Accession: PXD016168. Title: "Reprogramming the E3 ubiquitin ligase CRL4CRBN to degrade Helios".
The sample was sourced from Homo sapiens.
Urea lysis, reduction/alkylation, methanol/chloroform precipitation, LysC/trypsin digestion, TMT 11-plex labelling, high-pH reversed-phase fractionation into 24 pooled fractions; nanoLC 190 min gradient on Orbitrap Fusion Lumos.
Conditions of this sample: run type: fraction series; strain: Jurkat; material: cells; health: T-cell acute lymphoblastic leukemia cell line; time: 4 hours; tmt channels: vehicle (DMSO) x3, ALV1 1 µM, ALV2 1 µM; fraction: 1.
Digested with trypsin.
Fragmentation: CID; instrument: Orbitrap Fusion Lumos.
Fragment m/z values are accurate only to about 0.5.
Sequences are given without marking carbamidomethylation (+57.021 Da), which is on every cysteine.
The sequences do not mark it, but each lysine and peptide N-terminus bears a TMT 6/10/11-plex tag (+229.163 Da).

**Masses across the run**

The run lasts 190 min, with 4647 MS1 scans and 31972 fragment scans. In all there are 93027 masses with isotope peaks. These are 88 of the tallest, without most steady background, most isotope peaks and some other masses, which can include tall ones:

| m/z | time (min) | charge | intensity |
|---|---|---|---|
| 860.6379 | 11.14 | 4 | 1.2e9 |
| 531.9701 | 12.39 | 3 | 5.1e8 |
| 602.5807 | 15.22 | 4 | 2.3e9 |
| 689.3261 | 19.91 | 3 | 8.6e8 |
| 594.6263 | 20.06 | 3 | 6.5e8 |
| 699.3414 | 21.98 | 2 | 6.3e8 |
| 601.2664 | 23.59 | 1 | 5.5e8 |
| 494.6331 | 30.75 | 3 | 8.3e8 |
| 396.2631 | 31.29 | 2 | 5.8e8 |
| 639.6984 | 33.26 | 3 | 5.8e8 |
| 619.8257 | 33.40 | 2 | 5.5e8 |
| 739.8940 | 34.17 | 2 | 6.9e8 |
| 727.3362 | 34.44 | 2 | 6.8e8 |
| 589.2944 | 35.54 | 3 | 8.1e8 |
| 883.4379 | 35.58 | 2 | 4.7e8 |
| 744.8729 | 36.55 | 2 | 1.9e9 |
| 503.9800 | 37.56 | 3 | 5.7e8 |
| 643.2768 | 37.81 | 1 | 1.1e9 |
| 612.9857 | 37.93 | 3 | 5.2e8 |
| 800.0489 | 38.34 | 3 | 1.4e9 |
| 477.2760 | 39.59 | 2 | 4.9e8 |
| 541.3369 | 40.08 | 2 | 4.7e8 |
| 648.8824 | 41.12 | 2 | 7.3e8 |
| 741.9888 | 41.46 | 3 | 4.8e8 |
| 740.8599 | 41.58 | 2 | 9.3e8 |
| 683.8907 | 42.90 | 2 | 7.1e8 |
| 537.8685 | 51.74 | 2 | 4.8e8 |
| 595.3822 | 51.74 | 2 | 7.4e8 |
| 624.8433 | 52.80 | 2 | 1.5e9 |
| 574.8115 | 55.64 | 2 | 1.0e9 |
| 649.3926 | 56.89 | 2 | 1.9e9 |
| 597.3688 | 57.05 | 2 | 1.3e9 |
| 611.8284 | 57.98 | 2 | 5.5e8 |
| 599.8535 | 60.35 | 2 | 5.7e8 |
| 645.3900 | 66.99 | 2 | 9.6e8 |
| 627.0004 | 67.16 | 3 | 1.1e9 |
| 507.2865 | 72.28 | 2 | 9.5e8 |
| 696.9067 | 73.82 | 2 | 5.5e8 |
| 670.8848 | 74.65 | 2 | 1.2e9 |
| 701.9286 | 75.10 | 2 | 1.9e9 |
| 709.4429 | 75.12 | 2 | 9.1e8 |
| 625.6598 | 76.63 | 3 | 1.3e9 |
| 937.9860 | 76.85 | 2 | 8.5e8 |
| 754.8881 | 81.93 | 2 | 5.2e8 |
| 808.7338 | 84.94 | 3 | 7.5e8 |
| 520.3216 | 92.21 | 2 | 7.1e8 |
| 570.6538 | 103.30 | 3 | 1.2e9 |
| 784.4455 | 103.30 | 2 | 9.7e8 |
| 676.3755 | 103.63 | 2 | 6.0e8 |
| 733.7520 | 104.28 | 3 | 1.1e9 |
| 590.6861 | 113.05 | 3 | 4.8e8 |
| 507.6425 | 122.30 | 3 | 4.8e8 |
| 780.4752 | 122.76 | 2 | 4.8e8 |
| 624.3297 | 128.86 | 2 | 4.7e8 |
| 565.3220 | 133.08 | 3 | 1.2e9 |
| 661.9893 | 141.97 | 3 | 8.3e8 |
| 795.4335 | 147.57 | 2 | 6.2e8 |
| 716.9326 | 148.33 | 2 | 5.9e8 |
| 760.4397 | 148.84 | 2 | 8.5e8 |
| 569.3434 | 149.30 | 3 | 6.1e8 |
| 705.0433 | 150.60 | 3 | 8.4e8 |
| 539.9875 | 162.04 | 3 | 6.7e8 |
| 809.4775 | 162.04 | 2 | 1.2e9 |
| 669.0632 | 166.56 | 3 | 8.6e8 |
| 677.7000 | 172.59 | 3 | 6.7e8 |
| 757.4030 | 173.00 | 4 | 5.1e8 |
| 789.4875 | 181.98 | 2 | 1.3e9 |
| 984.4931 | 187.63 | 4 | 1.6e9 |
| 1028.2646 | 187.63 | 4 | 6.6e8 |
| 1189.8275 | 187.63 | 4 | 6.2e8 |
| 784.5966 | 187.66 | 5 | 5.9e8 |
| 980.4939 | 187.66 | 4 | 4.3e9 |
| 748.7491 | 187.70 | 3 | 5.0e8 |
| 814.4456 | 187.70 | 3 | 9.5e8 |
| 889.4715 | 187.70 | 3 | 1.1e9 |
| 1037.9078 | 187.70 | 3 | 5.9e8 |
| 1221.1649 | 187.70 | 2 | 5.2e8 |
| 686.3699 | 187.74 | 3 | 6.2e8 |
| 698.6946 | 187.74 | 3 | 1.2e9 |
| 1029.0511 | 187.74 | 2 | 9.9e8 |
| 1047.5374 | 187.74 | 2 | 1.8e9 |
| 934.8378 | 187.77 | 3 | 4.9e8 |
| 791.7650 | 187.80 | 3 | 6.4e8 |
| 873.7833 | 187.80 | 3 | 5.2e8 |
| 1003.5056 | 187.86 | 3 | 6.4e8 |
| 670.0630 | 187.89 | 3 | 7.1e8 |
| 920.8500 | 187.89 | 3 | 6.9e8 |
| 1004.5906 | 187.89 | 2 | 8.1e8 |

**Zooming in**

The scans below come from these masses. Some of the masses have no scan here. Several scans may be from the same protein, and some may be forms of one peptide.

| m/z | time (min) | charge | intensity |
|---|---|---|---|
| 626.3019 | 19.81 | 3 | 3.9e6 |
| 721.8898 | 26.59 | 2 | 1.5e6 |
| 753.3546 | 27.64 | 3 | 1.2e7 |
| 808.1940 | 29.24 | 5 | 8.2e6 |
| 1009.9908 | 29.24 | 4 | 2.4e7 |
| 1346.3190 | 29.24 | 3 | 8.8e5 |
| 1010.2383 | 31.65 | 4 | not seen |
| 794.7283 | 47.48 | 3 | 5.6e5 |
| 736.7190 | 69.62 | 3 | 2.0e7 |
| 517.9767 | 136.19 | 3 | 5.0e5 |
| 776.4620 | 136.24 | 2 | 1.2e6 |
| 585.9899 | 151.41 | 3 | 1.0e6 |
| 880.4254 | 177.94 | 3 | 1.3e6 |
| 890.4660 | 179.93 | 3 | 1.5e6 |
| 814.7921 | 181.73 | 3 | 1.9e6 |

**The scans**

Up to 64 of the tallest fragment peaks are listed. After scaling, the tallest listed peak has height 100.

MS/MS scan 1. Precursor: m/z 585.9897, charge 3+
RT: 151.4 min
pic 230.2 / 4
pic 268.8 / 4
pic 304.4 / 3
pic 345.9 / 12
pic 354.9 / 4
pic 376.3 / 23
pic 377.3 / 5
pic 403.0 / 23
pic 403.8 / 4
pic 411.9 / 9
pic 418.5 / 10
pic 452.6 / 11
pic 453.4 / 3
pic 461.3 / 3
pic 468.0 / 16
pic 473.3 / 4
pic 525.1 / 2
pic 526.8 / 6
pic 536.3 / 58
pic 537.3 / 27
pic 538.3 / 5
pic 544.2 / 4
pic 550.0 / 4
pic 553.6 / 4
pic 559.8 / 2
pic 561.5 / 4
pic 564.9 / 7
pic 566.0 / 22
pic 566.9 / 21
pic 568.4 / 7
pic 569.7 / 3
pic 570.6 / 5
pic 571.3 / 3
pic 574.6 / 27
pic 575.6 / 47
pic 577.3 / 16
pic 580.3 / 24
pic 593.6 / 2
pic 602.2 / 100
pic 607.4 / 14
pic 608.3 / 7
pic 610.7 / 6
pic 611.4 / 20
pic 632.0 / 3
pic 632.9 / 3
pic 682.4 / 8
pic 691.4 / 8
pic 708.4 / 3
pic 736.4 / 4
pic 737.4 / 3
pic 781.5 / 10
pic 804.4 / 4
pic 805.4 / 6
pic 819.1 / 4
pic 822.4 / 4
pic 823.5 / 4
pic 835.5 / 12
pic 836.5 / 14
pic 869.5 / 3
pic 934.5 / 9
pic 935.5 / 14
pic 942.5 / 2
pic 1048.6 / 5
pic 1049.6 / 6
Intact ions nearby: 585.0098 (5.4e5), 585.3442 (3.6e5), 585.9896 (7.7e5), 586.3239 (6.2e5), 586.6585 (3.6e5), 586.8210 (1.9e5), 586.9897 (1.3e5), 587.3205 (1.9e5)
Candidate peptides:
1. VFEMVVNTACK - 99%
Fragment matches: 376.3 = y1; 377.3 = y1 13C; 411.9 = y5++; 418.5 = b5++; 461.3 = y6++; 468.0 = b6++; 536.3 = y2; 537.3 = y2 13C; 575.6 = b8++; 577.3 = a3; 580.3 = p-H2O+++; 602.2 = b9-H2O++; 607.4 = y3; 608.3 = y3 13C; 708.4 = y4; 736.4 = b4; 804.4 = y5-H2O; 805.4 = y5-NH3; 822.4 = y5; 835.5 = b5; 934.5 = b6; 1048.6 = b7

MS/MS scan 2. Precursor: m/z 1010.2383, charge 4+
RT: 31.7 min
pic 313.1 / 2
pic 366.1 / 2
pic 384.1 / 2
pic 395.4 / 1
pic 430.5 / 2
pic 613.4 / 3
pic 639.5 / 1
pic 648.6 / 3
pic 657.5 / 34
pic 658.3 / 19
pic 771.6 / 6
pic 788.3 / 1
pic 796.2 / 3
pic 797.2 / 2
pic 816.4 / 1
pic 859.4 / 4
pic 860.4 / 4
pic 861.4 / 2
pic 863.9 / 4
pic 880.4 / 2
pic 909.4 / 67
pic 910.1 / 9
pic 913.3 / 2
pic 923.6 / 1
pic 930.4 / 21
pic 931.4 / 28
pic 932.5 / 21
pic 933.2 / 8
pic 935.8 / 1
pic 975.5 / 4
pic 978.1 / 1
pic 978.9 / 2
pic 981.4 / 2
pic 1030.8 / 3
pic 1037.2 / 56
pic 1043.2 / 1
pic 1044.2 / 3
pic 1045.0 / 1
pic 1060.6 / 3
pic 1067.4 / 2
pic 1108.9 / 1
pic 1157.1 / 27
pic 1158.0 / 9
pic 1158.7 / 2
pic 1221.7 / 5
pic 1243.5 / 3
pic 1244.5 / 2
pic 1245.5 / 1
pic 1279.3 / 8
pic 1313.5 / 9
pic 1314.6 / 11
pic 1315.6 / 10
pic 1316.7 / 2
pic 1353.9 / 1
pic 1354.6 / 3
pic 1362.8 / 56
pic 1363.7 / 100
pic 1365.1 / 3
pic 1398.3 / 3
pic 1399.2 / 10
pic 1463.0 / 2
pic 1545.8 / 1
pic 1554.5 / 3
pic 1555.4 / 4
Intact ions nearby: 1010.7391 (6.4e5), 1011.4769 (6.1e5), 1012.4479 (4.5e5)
Candidate peptides:
1. AQETEAAPSQAPADEPEPESAAAQSQEN[Deamidated]QDTRPK - 40%
2. AQETEAAPSQAPADEPEPESAAAQSQENQ[Deamidated]DTRPK - 15%
3. AQETEAAPSQAPADEPEPESAAAQ[Deamidated]SQENQDTRPK - 15%
4. AQETEAAPSQAPADEPEPESAAAQSQ[Deamidated]ENQDTRPK - 15%
5. another sequence or form - 15%
Fragment matches (best match): 657.5 = b11++; 859.4 = b6; 909.4 = y23+++; 930.4 = b7; 931.4 = y15++; 975.5 = y25+++; 1037.2 = y27+++; 1044.2 = y17++; 1060.6 = y28+++; 1157.1 = y19++; 1221.7 = y20++; 1279.3 = y21++; 1313.5 = b11; 1314.6 = y22++; 1362.8 = y23++

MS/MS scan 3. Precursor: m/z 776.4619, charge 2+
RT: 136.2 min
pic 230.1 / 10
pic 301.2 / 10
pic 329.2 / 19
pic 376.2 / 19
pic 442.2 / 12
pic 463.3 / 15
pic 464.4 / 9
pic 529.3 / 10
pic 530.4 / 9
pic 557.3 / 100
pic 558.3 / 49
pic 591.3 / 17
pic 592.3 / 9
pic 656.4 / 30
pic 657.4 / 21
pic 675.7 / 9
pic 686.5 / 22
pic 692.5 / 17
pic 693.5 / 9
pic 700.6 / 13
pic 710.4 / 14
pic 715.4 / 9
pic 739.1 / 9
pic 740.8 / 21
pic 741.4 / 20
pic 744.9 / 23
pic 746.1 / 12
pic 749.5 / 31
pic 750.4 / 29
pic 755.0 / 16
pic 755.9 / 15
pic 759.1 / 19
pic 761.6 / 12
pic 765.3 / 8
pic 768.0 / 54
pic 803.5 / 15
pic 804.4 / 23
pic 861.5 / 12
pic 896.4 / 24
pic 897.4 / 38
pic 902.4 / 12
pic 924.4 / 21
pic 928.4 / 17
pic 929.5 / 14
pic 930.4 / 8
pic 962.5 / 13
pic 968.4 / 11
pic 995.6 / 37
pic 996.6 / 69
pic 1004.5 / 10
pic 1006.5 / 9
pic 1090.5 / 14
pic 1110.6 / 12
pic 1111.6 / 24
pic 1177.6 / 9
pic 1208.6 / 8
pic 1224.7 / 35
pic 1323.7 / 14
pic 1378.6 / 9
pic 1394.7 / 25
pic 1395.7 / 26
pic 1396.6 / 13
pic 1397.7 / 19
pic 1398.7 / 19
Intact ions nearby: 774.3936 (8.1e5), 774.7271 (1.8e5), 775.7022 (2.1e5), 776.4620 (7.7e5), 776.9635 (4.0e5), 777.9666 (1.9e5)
Candidate peptides:
1. VLDVFGTGASK - 99%
Fragment matches: 301.2 = a1; 329.2 = b1; 376.2 = y1; 442.2 = b2; 463.3 = y2; 529.3 = a3; 557.3 = b3; 558.3 = b3 13C; 591.3 = y4; 656.4 = b4; 692.5 = y5; 693.5 = y5 13C; 749.5 = y6; 803.5 = b5; 896.4 = y7; 995.6 = y8; 1110.6 = y9

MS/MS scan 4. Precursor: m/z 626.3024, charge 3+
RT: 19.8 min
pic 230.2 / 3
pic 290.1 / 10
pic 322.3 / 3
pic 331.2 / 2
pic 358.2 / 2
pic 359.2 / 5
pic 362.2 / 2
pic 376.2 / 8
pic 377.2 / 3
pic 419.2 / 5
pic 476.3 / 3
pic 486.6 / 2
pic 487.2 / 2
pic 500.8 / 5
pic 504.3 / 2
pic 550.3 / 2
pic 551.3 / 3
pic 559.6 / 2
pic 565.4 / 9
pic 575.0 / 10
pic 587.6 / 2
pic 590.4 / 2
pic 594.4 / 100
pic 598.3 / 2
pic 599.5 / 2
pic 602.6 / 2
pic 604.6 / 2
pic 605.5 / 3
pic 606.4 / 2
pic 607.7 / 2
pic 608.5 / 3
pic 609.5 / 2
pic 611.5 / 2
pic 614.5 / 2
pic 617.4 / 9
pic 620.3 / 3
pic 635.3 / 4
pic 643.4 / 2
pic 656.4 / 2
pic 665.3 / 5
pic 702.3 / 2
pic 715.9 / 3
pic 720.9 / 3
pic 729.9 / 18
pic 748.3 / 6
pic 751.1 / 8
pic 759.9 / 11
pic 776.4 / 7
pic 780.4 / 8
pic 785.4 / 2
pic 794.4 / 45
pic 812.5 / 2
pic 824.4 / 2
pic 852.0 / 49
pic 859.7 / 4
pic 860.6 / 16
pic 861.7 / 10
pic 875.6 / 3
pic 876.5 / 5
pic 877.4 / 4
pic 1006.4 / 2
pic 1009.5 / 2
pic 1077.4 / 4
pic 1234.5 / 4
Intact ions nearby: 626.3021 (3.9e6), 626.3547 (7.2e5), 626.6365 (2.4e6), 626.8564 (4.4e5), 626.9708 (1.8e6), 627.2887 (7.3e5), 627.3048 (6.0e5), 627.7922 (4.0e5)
Candidate peptides:
1. EQRPMEELSEEDR - 99%
Fragment matches: 290.1 = y2; 322.3 = b3++; 359.2 = b1; 419.2 = y3; 487.2 = b2; 500.8 = b6++; 565.4 = b7++; 617.4 = y5-H2O or y10++; 635.3 = y5; 643.4 = b3; 665.3 = b9++; 720.9 = b10-H2O++; 729.9 = b10++; 748.3 = y6; 759.9 = y12++; 794.4 = b11++; 852.0 = b12++; 1006.4 = y8; 1234.5 = y10

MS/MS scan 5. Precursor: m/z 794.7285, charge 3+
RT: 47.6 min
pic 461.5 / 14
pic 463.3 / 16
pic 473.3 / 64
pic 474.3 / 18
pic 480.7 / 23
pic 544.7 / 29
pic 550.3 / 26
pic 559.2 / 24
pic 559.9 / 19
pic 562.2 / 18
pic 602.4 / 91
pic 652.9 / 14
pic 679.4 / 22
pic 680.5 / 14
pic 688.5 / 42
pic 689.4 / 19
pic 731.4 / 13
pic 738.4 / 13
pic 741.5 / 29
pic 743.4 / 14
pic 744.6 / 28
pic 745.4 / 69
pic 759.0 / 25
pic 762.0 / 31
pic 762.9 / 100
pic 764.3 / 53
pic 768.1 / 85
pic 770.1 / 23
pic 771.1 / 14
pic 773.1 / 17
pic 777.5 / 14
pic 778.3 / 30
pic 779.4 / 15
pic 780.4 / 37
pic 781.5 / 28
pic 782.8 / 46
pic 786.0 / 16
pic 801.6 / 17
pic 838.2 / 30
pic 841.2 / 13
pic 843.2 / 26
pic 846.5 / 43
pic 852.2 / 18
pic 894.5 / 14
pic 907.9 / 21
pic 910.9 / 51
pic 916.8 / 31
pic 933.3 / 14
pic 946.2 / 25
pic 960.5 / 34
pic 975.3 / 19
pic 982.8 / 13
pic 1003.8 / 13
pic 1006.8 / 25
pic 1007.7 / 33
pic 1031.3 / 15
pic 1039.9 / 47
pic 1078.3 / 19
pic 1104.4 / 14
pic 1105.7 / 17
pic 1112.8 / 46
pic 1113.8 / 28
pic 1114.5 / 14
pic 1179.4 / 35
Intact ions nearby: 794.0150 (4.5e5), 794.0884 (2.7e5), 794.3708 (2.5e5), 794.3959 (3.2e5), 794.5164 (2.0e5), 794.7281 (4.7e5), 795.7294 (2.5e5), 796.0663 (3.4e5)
Candidate peptides:
1. KLMEQDTCNLEEEER - 99%
Fragment matches: 562.2 = y4; 602.4 = b6++; 652.9 = b7++; 846.5 = b10++; 910.9 = b11++; 960.5 = b4; 1039.9 = b13++; 1078.3 = y8; 1179.4 = y9

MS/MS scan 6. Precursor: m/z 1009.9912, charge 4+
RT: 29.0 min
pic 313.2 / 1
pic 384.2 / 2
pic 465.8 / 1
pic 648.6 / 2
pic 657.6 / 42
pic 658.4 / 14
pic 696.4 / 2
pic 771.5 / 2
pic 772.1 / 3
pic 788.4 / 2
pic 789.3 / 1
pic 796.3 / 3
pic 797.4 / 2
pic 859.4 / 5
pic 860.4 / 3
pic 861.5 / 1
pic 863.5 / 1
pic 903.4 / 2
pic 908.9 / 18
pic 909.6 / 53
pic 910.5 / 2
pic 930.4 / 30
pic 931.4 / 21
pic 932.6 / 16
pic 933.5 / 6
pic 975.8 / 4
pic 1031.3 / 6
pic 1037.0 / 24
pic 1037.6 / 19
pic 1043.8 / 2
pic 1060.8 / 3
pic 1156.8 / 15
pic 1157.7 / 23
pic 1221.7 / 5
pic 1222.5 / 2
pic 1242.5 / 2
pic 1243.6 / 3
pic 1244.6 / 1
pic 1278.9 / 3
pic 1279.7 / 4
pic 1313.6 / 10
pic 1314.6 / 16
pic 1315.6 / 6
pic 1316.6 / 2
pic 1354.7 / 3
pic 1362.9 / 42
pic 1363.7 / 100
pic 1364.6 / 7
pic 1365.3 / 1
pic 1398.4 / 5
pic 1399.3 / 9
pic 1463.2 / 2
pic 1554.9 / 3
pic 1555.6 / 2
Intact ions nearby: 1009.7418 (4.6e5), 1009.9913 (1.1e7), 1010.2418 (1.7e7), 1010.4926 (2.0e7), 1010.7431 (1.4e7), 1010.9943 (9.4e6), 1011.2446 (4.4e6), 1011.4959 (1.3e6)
Candidate peptides:
1. AQETEAAPSQAPADEPEPESAAAQSQENQDTRPK - 90%
Fragment matches: 657.6 = b11++; 788.4 = b5; 859.4 = b6; 860.4 = b6 13C; 908.9 = y23+++; 930.4 = b7; 931.4 = b7 13C; 1037.0 = y27+++; 1156.8 = y19++; 1242.5 = b10; 1278.9 = y21++; 1313.6 = b11; 1314.6 = y22++; 1362.9 = y23++; 1398.4 = y24++

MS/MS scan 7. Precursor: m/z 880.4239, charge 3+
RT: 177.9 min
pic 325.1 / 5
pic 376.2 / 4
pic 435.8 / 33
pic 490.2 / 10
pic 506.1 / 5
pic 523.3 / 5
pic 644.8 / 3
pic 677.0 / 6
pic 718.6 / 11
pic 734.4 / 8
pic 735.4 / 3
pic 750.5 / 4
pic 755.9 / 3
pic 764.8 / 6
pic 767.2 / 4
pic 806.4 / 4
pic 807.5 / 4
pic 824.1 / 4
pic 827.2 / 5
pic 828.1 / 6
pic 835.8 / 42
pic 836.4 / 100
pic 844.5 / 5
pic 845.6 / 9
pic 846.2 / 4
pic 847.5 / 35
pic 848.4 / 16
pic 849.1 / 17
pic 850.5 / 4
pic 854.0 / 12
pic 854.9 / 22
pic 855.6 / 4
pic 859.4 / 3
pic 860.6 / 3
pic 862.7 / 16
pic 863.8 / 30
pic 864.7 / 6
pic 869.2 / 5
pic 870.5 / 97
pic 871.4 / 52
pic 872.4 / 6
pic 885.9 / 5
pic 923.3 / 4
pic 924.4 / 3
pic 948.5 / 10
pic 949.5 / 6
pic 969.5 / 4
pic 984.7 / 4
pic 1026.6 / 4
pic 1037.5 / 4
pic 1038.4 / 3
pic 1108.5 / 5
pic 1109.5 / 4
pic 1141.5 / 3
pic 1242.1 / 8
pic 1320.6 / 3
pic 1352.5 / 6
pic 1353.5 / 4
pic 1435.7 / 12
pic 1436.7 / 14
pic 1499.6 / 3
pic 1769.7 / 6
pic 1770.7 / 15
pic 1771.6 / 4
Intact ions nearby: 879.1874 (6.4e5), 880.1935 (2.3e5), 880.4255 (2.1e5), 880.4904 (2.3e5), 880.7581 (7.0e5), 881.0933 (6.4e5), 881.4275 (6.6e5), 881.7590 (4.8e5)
Candidate peptides:
1. EMPFITCDEFNGVPSYM[Oxidation]K - 99%
Fragment matches: 376.2 = y1; 435.8 = y5++; 490.2 = b2; 523.3 = y2; 677.0 = b9++; 734.4 = b4; 735.4 = b4 13C; 750.5 = b10++; 807.5 = b11++; 835.8 = b12++; 847.5 = b5; 848.4 = b5 13C; 870.5 = y5; 871.4 = y5 13C; 948.5 = b6; 949.5 = b6 13C; 969.5 = y6; 1026.6 = y7; 1108.5 = b7; 1109.5 = b7 13C; 1141.5 = y17++; 1352.5 = b9; 1353.5 = b9 13C; 1499.6 = b10; 1769.7 = b13

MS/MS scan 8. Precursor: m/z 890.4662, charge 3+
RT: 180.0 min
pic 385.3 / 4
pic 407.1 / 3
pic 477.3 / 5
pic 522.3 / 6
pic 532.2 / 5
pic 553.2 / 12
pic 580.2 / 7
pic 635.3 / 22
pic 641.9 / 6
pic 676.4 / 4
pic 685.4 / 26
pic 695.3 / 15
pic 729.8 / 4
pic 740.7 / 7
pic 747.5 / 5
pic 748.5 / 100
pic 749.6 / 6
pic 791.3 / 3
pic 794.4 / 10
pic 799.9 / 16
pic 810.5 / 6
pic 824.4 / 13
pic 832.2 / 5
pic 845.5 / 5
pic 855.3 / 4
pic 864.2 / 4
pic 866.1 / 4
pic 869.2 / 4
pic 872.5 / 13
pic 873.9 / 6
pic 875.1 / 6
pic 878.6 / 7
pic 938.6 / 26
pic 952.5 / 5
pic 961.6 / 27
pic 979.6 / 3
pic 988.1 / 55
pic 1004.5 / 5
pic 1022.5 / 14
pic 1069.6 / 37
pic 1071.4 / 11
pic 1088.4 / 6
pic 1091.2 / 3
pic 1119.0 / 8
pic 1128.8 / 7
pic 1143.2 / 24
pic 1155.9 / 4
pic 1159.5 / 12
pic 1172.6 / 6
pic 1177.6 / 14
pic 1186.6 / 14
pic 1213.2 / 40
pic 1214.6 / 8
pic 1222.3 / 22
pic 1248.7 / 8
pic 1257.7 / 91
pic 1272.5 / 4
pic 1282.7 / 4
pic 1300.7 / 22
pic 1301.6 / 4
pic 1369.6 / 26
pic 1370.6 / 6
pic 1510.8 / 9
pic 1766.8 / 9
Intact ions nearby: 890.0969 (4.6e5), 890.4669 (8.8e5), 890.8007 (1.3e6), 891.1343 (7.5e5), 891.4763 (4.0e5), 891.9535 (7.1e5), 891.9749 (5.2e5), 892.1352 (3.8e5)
Candidate peptides:
1. EYLLPPETQPLHEVVYFSAAH - 99%
Fragment matches: 385.3 = y4; 522.3 = b2; 532.2 = y5; 580.2 = y10++; 635.3 = b3; 676.4 = y12-H2O++; 685.4 = y12++; 695.3 = y6; 748.5 = b4; 749.6 = b4 13C; 794.4 = y7; 799.9 = y14++; 824.4 = b12++; 845.5 = b5; 938.6 = b14++; 952.5 = y17-H2O++; 961.6 = y17++; 988.1 = b15++; 1004.5 = y9-H2O; 1022.5 = y9; 1069.6 = b16++; 1071.4 = b7; 1143.2 = b17++; 1155.9 = y20++; 1159.5 = y10; 1172.6 = b8; 1177.6 = b18-H2O++; 1186.6 = b18++; 1213.2 = b19-H2O++; 1222.3 = b19++; 1248.7 = b20-H2O++; 1257.7 = b20++; 1272.5 = y11; 1282.7 = b9-H2O; 1300.7 = b9; 1301.6 = b9 13C; 1369.6 = y12; 1370.6 = y12 13C; 1510.8 = b11

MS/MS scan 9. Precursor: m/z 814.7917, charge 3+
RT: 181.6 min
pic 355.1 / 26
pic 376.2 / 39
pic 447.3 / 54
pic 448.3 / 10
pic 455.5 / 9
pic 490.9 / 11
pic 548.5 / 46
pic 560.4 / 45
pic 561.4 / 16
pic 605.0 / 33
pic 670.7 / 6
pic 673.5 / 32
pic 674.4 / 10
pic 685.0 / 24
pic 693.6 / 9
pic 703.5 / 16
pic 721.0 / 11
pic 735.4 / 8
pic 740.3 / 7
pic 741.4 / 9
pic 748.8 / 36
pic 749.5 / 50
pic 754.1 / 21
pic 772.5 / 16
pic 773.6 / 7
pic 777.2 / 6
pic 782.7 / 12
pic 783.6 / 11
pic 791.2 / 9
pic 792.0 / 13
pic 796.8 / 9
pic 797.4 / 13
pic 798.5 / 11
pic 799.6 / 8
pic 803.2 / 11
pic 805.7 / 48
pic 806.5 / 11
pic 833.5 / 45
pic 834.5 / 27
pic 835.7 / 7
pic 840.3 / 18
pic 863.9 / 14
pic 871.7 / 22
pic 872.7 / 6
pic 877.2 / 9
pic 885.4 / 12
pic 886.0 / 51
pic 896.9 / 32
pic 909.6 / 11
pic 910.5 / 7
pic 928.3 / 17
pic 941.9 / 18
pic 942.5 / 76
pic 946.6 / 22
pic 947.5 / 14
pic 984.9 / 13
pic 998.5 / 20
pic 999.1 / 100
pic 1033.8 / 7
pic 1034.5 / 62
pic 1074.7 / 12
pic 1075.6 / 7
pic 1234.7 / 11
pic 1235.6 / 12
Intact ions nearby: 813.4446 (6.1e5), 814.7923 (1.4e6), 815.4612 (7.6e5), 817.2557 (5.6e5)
Candidate peptides:
1. QLTSIHADLCQLCLLAK - 99%
Fragment matches: 376.2 = y1; 447.3 = y2; 448.3 = y2 13C; 455.5 = b6++; 490.9 = b7++; 548.5 = b8++; 560.4 = y3; 561.4 = y3 13C; 605.0 = b9++; 673.5 = y4; 685.0 = b10++; 748.8 = b11++; 772.5 = b5; 773.6 = b5 13C; 805.7 = b12++; 833.5 = y5; 834.5 = y5 13C; 885.4 = b13++; 909.6 = b6; 910.5 = b6 13C; 941.9 = b14++; 946.6 = y6; 947.5 = y6 13C; 998.5 = b15++; 1034.5 = b16++; 1074.7 = y7; 1075.6 = y7 13C; 1234.7 = y8

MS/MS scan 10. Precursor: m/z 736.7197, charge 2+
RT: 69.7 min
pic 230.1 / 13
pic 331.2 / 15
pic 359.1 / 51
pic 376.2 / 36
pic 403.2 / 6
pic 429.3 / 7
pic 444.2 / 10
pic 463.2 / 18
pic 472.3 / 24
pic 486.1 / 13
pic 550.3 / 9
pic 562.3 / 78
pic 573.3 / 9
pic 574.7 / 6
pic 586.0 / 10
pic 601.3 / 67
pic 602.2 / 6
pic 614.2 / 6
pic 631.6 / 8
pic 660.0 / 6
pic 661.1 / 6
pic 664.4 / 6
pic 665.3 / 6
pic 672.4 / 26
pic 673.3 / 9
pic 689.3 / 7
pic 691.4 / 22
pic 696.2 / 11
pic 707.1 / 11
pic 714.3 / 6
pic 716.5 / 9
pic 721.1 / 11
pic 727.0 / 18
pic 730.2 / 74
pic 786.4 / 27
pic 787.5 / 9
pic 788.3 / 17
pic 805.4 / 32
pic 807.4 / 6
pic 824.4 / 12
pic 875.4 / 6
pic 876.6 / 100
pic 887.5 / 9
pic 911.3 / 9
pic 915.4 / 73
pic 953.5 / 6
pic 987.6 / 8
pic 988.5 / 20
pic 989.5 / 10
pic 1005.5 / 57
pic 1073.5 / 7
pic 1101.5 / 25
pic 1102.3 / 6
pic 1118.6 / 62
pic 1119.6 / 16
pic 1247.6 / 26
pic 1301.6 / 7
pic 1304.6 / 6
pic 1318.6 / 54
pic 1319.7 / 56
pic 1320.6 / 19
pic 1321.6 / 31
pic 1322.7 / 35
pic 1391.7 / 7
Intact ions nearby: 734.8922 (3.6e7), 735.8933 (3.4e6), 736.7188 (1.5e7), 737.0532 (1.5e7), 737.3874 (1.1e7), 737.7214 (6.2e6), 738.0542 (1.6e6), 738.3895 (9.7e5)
Candidate peptides: none found

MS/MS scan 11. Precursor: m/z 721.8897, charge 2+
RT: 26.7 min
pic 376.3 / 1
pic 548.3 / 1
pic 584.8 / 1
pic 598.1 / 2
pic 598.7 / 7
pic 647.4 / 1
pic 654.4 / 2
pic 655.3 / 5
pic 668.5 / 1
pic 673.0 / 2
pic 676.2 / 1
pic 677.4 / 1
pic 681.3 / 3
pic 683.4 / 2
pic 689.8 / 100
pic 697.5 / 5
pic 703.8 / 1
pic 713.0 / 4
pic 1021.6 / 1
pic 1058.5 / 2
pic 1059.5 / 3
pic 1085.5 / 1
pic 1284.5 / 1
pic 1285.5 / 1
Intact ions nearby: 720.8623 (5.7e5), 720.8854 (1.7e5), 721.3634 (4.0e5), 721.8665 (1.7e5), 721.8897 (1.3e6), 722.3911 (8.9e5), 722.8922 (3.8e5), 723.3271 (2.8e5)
Candidate peptides:
1. QM[Oxidation]NFETAK - 85%
2. another sequence or form - 15%
Fragment matches: 376.3 = y1; 548.3 = y3; 713.0 = p-H2O++

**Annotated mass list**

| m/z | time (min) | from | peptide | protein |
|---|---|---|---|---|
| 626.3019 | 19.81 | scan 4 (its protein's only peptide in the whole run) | EQRPMEELSEEDR | FMNL1 (rests on one peptide) |
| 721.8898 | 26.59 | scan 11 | QM[Oxidation]NFETAK | VDAC1 |
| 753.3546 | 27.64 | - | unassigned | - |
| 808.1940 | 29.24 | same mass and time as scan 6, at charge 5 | AQETEAAPSQAPADEPEPESAAAQSQENQDTRPK | MAGED2 |
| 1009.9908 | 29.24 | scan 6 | AQETEAAPSQAPADEPEPESAAAQSQENQDTRPK | MAGED2 |
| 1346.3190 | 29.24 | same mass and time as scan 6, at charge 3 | AQETEAAPSQAPADEPEPESAAAQSQENQDTRPK | MAGED2 |
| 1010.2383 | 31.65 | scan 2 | AQETEAAPSQAPADEPEPESAAAQSQEN[Deamidated]QDTRPK (site uncertain) | MAGED2 |
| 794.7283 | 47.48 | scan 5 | KLMEQDTCNLEEEER | SMC5 |
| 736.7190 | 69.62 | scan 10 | unassigned | - |
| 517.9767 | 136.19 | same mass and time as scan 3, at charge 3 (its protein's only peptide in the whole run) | VLDVFGTGASK | TMEM135 (rests on one peptide) |
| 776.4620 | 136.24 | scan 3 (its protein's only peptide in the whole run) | VLDVFGTGASK | TMEM135 (rests on one peptide) |
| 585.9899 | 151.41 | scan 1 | VFEMVVNTACK | SMC5 |
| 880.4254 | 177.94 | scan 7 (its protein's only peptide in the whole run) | EMPFITCDEFNGVPSYM[Oxidation]K | SKA1 (rests on one peptide) |
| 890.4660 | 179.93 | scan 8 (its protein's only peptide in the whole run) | EYLLPPETQPLHEVVYFSAAH | ORC3 (rests on one peptide) |
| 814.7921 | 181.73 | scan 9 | QLTSIHADLCQLCLLAK | COPS3 |

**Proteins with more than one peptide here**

- Scans 1 and 5: 2 peptides of Structural maintenance of chromosomes protein 5 (SMC5, Q8IY18). These scans cover residues 719-733 and 1033-1043 of its 1101 residues.